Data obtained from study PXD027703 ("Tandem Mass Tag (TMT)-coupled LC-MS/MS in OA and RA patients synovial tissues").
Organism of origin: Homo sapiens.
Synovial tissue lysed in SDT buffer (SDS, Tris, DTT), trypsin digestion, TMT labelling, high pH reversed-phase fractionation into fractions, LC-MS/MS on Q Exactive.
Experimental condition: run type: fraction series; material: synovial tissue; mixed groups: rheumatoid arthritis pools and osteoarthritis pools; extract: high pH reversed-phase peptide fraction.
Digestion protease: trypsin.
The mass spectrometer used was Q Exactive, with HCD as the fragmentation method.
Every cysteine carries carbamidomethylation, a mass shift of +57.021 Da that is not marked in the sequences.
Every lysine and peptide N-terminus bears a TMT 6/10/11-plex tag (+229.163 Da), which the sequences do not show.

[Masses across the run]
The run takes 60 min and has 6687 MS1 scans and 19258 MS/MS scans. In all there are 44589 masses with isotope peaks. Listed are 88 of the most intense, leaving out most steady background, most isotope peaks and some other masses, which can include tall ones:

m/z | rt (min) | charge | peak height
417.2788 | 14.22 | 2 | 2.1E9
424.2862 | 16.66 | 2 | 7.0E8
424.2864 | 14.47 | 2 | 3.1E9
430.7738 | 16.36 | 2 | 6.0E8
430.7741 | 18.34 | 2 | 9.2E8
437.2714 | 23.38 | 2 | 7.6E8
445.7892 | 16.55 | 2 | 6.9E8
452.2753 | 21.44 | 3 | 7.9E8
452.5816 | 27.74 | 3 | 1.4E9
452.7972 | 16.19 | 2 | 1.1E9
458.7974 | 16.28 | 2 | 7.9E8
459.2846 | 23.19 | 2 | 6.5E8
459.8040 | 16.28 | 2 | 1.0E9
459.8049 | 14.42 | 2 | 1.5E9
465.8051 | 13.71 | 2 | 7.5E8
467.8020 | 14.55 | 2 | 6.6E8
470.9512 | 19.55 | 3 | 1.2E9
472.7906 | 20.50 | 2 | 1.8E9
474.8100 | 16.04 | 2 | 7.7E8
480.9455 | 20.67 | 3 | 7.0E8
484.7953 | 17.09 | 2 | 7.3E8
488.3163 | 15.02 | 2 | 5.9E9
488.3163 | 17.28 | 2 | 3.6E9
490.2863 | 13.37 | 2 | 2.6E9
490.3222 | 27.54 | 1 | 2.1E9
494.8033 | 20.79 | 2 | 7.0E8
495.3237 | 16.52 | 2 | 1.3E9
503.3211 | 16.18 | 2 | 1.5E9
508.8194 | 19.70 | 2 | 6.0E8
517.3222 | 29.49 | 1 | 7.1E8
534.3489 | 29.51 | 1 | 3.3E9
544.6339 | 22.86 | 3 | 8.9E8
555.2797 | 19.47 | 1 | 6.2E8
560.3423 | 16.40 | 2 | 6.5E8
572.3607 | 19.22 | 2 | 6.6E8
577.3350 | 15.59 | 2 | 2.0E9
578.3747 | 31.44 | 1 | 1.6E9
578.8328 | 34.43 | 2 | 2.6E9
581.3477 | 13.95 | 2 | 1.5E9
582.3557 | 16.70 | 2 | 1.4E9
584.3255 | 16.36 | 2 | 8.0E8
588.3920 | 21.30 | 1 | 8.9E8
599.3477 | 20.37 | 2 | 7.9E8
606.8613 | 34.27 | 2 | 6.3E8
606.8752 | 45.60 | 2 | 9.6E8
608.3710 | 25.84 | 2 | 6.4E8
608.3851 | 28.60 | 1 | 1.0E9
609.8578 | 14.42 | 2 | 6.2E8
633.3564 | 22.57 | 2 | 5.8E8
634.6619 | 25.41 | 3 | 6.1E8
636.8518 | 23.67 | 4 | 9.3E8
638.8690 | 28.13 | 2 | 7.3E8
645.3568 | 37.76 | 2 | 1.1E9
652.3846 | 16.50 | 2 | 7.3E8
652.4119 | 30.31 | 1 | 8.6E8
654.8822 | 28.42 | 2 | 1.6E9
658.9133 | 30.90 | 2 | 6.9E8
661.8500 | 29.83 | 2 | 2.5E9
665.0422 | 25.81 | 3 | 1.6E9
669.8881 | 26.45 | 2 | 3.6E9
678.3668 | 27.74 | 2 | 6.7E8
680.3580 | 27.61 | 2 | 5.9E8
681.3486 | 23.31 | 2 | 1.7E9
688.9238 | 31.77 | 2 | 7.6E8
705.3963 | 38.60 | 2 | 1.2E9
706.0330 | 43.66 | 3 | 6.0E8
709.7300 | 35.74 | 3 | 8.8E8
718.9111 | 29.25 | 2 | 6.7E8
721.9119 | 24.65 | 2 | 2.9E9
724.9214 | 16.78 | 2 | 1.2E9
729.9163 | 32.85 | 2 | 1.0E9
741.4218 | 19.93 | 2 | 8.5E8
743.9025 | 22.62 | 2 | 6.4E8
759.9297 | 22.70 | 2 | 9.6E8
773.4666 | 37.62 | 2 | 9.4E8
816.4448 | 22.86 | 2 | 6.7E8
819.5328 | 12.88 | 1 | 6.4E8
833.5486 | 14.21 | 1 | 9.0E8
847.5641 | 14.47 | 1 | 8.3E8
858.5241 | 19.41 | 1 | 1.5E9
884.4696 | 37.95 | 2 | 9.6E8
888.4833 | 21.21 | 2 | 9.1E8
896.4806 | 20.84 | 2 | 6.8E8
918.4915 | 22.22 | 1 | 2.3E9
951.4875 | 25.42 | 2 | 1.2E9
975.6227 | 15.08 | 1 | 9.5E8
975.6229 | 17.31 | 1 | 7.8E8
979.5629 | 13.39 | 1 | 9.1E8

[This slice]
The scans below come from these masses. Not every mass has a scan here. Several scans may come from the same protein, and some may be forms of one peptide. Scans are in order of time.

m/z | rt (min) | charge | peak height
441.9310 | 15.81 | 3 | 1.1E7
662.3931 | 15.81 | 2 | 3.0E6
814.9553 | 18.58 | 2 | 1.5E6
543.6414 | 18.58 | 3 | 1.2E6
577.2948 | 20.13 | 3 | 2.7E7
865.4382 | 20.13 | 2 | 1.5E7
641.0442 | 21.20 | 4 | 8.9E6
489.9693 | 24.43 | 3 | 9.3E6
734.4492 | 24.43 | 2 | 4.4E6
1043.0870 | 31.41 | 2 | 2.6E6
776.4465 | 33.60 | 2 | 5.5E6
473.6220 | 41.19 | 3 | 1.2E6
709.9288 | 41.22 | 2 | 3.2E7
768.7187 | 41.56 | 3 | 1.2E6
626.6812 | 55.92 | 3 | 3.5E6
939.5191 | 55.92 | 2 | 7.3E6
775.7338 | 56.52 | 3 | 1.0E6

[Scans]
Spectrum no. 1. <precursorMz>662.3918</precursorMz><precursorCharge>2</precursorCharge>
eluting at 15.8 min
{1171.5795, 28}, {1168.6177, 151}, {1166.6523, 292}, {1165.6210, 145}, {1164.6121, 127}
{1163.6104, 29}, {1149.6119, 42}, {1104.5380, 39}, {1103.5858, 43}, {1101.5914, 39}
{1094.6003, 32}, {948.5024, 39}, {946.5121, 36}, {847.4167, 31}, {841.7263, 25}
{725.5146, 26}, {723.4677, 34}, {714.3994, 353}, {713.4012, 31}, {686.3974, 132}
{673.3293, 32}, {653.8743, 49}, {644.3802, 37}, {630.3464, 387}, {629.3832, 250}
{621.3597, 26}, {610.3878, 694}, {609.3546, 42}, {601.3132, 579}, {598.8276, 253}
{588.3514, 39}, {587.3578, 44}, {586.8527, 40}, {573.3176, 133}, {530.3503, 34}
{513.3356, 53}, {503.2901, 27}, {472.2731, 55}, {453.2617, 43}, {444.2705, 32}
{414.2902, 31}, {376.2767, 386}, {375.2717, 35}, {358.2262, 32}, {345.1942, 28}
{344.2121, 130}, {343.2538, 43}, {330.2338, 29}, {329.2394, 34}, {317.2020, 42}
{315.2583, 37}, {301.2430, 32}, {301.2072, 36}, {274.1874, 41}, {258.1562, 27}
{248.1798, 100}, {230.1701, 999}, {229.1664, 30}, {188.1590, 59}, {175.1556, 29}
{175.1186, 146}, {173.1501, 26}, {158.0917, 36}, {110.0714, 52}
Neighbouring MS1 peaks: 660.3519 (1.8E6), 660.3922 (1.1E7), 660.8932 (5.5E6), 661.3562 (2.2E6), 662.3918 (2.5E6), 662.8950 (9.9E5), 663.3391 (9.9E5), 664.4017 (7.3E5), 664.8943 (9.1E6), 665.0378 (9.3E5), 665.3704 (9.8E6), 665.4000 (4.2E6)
Fragment matches: y1 = 376.2767, y2 = 513.3356, y3 = 610.3878, y4 = 723.4677, b1 = 344.2121, b2 = 472.2731, b3 = 601.3132, b4 = 714.3994, b6 = 948.5024, a2 = 444.2705, a3 = 573.3176, prec-NH3^2+ = 653.8743, imm H = 110.0714, cleaved tag = 230.1701
Best hit: NQEIPHK (prob. 0.98)
Source protein: Serine/threonine-protein phosphatase 6 catalytic subunit (PPP6C, O00743)

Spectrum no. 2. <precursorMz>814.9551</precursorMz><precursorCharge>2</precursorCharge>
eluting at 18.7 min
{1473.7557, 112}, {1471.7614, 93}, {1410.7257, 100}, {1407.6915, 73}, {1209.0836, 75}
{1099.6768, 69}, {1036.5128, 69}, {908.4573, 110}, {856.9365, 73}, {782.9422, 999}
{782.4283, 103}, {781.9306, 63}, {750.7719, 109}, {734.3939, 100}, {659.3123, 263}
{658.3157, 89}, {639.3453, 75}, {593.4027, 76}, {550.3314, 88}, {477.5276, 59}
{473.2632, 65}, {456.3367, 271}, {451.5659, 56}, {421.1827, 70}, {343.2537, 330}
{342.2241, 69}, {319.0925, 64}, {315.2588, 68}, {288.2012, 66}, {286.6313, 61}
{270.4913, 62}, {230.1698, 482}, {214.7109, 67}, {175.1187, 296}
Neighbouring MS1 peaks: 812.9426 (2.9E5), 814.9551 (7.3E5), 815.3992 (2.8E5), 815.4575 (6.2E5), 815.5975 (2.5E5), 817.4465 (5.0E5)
Fragment matches: y1 = 175.1187, y6 = 658.3157, y8 = 908.4573, y9 = 1036.5128, b1 = 343.2537, b2 = 456.3367, b3 = 593.4027, b8^2+ = 550.3314, a1 = 315.2588, cleaved tag = 230.1698
Best hit: ILHQHLGAPEER (prob. 0.99)
Source protein: Myoferlin (MYOF, Q9NZM1)

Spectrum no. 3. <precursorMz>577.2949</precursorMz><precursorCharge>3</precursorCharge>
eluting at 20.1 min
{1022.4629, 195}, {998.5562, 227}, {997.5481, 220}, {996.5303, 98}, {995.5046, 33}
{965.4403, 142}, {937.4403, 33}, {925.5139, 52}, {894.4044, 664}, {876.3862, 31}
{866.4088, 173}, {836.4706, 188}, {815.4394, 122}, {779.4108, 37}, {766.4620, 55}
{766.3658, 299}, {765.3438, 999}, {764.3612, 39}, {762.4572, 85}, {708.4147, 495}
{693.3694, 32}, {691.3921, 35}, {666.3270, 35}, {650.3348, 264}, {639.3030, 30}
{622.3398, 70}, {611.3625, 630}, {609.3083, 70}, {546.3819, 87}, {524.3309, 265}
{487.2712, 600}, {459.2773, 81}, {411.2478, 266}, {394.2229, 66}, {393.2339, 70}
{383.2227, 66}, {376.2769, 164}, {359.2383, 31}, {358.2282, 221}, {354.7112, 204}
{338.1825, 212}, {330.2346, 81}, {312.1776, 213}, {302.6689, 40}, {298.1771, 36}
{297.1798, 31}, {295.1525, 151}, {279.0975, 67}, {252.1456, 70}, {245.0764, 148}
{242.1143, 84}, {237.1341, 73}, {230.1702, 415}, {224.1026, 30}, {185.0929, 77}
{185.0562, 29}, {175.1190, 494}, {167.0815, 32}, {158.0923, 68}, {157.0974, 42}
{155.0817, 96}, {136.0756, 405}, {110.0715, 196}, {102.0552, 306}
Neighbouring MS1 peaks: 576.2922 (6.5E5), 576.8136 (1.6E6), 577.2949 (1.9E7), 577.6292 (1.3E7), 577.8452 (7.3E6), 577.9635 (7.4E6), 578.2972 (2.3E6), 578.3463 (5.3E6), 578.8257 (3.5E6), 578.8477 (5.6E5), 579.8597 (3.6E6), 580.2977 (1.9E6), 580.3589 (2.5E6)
Fragment matches: y1 = 175.1190, y2 = 312.1776, y3 = 411.2478, y4 = 524.3309, y5 = 611.3625, y6 = 708.4147, y6^2+ = 354.7112, y7^2+ = 383.2227, y8 = 836.4706, b1 = 358.2282, b2 = 487.2712, b3 = 650.3348, b5 = 894.4044, b6 = 965.4403, b7 = 1022.4629, y1-NH3 = 158.0923, y2-NH3 = 295.1525, y3-H2O = 393.2339, y3-NH3 = 394.2229, y5-H2O^2+ = 297.1798, y6-NH3 = 691.3921, b5-H2O = 876.3862, a1 = 330.2346, a2 = 459.2773, a3 = 622.3398, a5 = 866.4088, a6 = 937.4403, int. GP = 155.0817, int. PS-CO = 157.0974, int. PS-H2O = 167.0815, int. PS = 185.0929, int. GPS-H2O = 224.1026, int. VH = 237.1341, int. GPS = 242.1143, int. DE = 245.0764, int. YD = 279.0975, int. PSI = 298.1771, imm E = 102.0552, imm H = 110.0715, imm Y = 136.0756, cleaved tag = 230.1702
Best hit: QEYDEAGPSIVHR (prob. 0.99)
Source protein: Actin, alpha skeletal muscle (ACTA1, P68133) (or a close relative)

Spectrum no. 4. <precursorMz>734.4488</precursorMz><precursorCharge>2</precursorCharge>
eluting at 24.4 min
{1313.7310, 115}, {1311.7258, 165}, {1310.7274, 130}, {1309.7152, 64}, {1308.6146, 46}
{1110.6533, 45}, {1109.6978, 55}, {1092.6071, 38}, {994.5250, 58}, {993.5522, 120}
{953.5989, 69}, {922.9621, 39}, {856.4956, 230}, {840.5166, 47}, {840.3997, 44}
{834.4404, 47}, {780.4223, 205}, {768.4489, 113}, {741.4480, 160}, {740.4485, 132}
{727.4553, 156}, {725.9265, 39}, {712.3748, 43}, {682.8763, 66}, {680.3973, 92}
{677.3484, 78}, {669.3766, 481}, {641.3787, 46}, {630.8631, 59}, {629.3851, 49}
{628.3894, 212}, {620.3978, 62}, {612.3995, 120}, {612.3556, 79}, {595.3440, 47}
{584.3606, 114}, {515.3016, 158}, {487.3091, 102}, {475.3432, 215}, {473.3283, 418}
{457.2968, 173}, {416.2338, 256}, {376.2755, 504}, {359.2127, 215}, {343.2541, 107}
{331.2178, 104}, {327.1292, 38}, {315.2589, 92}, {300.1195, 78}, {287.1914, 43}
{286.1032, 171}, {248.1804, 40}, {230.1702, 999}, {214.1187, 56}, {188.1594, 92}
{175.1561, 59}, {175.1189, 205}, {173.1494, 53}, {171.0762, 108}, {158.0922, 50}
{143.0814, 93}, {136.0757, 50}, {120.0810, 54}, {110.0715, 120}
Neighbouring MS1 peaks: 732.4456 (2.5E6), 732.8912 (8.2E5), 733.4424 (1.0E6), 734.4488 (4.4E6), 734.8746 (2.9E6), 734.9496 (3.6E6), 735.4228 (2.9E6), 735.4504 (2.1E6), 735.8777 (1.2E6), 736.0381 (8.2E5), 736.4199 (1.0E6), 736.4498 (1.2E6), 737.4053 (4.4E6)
Fragment matches: y1 = 376.2755, y2 = 475.3432, y3 = 612.3995, y4 = 741.4480, y5 = 840.5166, y6 = 953.5989, y8 = 1109.6978, b1 = 359.2127, b2 = 416.2338, b3 = 515.3016, b4 = 628.3894, b5 = 727.4553, b6 = 856.4956, b7 = 993.5522, a1 = 331.2178, a3 = 487.3091, imm H = 110.0715, cleaved tag = 230.1702
Best hit: EGVLVEHVK (prob. 0.99)
Source protein: Bis(5'-adenosyl)-triphosphatase ENPP4 (ENPP4, Q9Y6X5)

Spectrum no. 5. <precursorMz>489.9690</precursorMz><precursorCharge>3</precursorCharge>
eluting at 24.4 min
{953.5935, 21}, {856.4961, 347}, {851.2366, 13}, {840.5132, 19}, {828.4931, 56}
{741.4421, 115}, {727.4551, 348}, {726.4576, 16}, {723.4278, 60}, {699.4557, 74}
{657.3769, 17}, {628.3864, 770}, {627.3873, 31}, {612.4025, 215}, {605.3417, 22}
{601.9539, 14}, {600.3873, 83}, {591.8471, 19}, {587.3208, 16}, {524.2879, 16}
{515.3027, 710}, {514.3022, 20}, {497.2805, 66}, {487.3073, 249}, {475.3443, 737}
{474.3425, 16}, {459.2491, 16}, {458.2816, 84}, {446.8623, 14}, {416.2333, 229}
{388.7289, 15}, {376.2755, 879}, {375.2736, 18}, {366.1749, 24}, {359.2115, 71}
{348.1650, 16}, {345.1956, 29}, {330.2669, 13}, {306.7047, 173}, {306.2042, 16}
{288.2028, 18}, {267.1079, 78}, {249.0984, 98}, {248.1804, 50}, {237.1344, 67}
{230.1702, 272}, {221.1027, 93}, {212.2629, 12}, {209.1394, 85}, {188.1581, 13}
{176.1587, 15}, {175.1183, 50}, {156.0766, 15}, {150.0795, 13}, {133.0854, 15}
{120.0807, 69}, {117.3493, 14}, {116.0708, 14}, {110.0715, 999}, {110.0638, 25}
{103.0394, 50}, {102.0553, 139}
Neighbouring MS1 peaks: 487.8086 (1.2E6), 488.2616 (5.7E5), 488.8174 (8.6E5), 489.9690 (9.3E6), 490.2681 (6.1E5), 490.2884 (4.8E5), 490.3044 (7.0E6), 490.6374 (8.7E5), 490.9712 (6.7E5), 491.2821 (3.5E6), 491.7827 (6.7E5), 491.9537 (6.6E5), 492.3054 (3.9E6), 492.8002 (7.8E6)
The same neutral mass as scan 4, in a different charge state and at about the same time. Recurring here: that scan's b5, b6, y1, y2, y3, y4, y5 and y6.
Fragment matches: y1 = 376.2755, y2 = 475.3443, y3 = 612.4025, y3^2+ = 306.7047, y4 = 741.4421, y5 = 840.5132, y6 = 953.5935, b1 = 359.2115, b2 = 416.2333, b3 = 515.3027, b4 = 628.3864, b5 = 727.4551, b6 = 856.4961, b7^2+ = 497.2805, y4-H2O = 723.4278, a3 = 487.3073, a4 = 600.3873, a5 = 699.4557, int. HV-CO = 209.1394, int. HV = 237.1344, int. EH-H2O = 249.0984, int. EH = 267.1079, int. VEH-H2O = 348.1650, int. VEH = 366.1749, imm E = 102.0553, imm H = 110.0715, cleaved tag = 230.1702
Best hit: EGVLVEHVK (prob. 0.99)
Source protein: Bis(5'-adenosyl)-triphosphatase ENPP4 (ENPP4, Q9Y6X5)

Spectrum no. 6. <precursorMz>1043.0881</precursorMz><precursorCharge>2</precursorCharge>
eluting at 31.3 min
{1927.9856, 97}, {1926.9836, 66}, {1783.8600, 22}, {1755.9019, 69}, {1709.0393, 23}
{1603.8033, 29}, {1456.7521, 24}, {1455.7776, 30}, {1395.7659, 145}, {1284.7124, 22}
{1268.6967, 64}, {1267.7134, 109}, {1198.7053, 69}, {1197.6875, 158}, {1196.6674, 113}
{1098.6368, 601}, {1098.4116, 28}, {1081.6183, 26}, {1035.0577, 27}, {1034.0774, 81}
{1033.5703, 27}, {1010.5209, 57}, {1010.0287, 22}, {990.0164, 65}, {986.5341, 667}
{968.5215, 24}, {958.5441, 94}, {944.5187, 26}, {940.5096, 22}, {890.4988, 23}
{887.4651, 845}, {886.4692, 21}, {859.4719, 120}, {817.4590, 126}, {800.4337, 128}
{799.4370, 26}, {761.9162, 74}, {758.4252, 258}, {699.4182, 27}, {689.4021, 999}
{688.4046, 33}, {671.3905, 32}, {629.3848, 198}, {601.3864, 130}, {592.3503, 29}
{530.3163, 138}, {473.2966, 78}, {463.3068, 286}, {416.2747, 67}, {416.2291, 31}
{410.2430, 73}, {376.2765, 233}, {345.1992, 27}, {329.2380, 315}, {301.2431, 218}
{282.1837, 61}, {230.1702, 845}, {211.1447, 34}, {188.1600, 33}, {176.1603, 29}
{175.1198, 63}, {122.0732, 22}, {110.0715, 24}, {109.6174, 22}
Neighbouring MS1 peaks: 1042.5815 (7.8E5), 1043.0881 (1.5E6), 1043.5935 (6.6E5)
Fragment matches: no assignments
Best hit: unknown

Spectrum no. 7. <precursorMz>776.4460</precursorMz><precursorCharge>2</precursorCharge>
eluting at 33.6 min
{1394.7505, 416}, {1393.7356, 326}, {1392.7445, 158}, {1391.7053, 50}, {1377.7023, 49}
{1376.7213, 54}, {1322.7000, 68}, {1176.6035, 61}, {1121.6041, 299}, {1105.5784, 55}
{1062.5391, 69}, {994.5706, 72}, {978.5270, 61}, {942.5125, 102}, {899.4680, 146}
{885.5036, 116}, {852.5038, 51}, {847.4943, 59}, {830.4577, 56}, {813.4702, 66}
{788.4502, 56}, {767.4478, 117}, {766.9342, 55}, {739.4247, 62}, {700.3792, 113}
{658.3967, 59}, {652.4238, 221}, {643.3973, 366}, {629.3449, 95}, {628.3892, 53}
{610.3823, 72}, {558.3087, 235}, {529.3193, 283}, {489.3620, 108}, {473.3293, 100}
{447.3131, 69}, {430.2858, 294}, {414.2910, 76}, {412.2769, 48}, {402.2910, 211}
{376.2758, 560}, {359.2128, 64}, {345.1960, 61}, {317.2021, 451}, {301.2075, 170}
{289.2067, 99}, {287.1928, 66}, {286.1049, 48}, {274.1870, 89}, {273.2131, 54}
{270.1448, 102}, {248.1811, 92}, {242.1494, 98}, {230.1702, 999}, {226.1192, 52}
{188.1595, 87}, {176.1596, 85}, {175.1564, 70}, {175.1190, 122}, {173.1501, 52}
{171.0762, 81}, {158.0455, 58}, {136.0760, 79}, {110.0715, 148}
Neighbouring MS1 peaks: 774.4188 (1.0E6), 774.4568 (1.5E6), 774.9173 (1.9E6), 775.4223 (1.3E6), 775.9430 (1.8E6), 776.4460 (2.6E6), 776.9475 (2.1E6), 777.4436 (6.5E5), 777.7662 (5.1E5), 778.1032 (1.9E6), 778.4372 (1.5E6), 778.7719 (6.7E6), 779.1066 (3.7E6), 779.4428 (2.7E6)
Fragment matches: y1 = 376.2758, y2 = 447.3131, y3 = 610.3823, y4 = 739.4247, y5 = 852.5038, y7 = 994.5706, b1 = 287.1928, b4 = 558.3087, b5 = 629.3449, b6 = 700.3792, b7 = 813.4702, b8 = 942.5125, b9 = 1105.5784, b10 = 1176.6035, y2-NH3 = 430.2858, prec-H2O^2+ = 767.4478, imm Y = 136.0760, cleaved tag = 230.1702
Best hit: GGVDAALEYAK (prob. 0.99)
Source protein: GEM-interacting protein (GMIP, Q9P107)

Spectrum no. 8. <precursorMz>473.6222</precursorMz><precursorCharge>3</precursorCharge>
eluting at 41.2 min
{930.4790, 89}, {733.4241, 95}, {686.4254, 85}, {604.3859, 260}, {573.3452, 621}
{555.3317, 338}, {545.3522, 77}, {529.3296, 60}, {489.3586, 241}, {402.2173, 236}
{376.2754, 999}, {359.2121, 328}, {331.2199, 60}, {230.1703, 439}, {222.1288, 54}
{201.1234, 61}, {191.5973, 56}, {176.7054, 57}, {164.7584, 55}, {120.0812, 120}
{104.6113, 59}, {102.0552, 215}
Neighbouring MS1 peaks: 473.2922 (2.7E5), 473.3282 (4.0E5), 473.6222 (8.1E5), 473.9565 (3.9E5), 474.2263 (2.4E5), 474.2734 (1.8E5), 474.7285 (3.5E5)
Fragment matches: y1 = 376.2754, y2 = 489.3586, y3 = 604.3859, y4 = 733.4241, b1 = 359.2121, b3 = 573.3452, b4 = 686.4254, b3-H2O = 555.3317, a1 = 331.2199, a3 = 545.3522, imm E = 102.0552, cleaved tag = 230.1703
Best hit: ELTLEDLK (prob. 0.99)
Source protein: Monocyte differentiation antigen CD14 (CD14, P08571)

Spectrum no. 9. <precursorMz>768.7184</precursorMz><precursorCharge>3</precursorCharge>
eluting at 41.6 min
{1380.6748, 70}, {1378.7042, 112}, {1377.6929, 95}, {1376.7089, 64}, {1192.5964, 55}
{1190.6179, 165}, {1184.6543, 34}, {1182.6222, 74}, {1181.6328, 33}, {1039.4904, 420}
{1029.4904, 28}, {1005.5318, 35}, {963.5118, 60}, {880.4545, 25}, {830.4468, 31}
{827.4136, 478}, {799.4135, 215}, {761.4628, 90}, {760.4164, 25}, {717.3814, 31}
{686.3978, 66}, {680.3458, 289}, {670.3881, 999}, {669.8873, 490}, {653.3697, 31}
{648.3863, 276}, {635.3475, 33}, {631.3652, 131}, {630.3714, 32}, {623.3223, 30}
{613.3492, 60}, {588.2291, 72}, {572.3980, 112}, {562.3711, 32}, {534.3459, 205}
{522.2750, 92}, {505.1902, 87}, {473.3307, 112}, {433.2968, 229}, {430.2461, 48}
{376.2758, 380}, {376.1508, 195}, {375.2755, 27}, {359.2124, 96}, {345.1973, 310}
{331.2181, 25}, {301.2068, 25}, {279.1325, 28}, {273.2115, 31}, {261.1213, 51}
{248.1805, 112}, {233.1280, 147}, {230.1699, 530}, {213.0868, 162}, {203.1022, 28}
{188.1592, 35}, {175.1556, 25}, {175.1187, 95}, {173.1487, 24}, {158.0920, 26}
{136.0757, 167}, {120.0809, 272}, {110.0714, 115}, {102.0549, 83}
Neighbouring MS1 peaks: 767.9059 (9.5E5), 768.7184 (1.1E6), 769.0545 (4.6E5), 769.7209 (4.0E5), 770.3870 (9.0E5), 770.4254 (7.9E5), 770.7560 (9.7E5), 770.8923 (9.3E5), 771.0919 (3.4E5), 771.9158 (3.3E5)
Fragment matches: y1 = 376.2758, y2 = 433.2968, y3 = 534.3459, y4 = 648.3863, y5 = 761.4628, y7 = 1005.5318, y10 = 1380.6748, b1 = 359.2124, b2 = 522.2750, b3 = 623.3223, b4 = 680.3458, b5 = 827.4136, b7 = 1039.4904, y4-H2O = 630.3714, y4-NH3 = 631.3652, a1 = 331.2181, a5 = 799.4135, int. DPY = 376.1508, int. PYDE = 505.1902, int. PDPYD = 588.2291, imm E = 102.0549, imm F = 120.0809, imm Y = 136.0757, cleaved tag = 230.1699
Best hit: EYTGFPDPYDELNTGK (prob. 0.99)
Source protein: Myoferlin (MYOF, Q9NZM1)

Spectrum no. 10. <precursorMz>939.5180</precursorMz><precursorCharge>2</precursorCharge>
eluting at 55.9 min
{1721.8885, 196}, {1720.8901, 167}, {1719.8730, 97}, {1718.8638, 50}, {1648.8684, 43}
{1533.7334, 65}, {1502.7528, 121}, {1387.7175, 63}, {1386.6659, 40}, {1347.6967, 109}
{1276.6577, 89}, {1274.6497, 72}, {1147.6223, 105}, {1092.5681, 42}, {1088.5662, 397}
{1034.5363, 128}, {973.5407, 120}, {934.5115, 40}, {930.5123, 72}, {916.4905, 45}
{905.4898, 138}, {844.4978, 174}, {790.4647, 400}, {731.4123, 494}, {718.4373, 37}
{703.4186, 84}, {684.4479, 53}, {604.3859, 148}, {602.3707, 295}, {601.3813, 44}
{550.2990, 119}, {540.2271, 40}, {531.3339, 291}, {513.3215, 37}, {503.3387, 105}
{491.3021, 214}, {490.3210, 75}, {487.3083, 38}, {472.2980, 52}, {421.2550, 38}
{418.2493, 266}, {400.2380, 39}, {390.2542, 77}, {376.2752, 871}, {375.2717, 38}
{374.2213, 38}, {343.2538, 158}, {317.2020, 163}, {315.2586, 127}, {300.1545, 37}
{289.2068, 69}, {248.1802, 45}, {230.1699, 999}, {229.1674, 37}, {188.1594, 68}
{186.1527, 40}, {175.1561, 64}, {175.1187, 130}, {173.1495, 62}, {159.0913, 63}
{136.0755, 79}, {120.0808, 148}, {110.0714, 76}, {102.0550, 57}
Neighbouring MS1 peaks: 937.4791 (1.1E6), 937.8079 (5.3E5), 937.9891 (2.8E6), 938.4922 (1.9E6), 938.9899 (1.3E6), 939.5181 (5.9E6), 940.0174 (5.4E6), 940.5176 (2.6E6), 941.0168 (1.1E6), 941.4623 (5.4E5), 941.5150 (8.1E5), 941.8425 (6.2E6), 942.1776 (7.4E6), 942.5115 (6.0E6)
Fragment matches: y1 = 376.2752, y2 = 491.3021, y3 = 604.3859, y4 = 790.4647, y5 = 905.4898, y6 = 1034.5363, y7 = 1147.6223, y8 = 1276.6577, y9 = 1347.6967, b1 = 317.2020, b2 = 418.2493, b3 = 531.3339, b4 = 602.3707, b5 = 731.4123, b6 = 844.4978, b7 = 973.5407, b8 = 1088.5662, b9 = 1274.6497, b10 = 1387.7175, b11 = 1502.7528, b2-H2O = 400.2380, b3-H2O = 513.3215, a1 = 289.2068, a2 = 390.2542, a3 = 503.3387, a5 = 703.4186, prec-H2O^2+ = 930.5123, imm E = 102.0550, imm W = 159.0913, cleaved tag = 230.1699
Best hit: STLAEIEDWLDK (prob. 0.99)
Source protein: Myoferlin (MYOF, Q9NZM1)
Further peaks fit a co-eluting peptide: IFVEESIYDEFVR/2 at m/z 937.99, with y1 = 175.1187, y3 = 421.2550, b2 = 490.3210, y4 = 550.2990, b4 = 718.4373, b6 = 934.5115

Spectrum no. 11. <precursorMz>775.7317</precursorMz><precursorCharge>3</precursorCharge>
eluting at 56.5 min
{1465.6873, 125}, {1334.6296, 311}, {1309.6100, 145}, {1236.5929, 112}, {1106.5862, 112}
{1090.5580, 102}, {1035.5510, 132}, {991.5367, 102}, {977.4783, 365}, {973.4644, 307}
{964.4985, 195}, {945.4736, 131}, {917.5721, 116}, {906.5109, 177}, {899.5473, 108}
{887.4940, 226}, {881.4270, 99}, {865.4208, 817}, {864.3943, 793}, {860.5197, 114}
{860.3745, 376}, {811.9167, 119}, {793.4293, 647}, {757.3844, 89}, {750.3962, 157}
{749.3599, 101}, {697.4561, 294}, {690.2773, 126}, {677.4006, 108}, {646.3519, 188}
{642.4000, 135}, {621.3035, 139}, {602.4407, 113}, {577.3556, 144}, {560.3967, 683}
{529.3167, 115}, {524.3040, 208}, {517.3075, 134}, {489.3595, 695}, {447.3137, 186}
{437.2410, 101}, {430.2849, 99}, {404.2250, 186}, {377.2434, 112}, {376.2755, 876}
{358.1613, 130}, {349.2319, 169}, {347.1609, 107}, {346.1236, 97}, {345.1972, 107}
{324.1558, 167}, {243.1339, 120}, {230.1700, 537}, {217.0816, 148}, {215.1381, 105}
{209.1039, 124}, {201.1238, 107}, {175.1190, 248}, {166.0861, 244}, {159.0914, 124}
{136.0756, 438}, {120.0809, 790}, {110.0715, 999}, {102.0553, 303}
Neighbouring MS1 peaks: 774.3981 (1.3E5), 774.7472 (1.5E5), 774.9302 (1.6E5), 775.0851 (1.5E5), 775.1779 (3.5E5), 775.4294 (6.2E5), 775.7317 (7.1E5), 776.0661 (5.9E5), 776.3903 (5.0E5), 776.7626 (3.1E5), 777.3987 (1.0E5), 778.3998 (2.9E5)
Fragment matches: y1 = 376.2755, y2 = 489.3595, y3 = 560.3967, y4 = 697.4561, y4^2+ = 349.2319, y5 = 860.5197, y7 = 1106.5862, b1 = 345.1972, b3 = 621.3035, b4 = 749.3599, b5 = 864.3943, b6 = 977.4783, b7 = 1090.5580, b9 = 1334.6296, int. HA = 209.1039, int. LE-CO = 215.1381, int. LE = 243.1339, int. LED = 358.1613, imm E = 102.0553, imm H = 110.0715, imm F = 120.0809, imm Y = 136.0756, cleaved tag = 230.1700
Best hit: DFEQDILEDMYHAIK (prob. 0.99)
Source protein: Golgi-specific brefeldin A-resistance guanine nucleotide exchange factor 1 (GBF1, Q92538)

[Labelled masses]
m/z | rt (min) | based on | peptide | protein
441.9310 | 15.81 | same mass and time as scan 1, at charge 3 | NQEIPHK | PPP6C
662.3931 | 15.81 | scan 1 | NQEIPHK | PPP6C
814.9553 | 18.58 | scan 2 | ILHQHLGAPEER | MYOF
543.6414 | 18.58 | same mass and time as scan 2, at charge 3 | ILHQHLGAPEER | MYOF
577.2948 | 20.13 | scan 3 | QEYDEAGPSIVHR | ACTA1 (or a close relative)
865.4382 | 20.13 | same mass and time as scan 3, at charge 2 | QEYDEAGPSIVHR | ACTA1 (or a close relative)
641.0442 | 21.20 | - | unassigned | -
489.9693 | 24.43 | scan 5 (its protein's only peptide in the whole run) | EGVLVEHVK | ENPP4 (rests on one peptide)
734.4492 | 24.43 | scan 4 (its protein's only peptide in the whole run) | EGVLVEHVK | ENPP4 (rests on one peptide)
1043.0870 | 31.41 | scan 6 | unassigned | -
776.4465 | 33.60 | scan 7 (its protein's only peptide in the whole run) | GGVDAALEYAK | GMIP (rests on one peptide)
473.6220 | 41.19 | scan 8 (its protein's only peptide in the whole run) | ELTLEDLK | CD14 (rests on one peptide)
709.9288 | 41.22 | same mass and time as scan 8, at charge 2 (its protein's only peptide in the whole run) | ELTLEDLK | CD14 (rests on one peptide)
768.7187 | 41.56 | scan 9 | EYTGFPDPYDELNTGK | MYOF
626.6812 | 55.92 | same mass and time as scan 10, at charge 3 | STLAEIEDWLDK | MYOF
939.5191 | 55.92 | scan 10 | STLAEIEDWLDK | MYOF
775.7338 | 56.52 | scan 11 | DFEQDILEDMYHAIK | GBF1

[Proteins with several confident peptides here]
- Scans 2, 9 and 10: 3 peptides of Myoferlin (MYOF, Q9NZM1). These scans cover residues 512-527, 749-760 and 1715-1726 of its 2061 residues.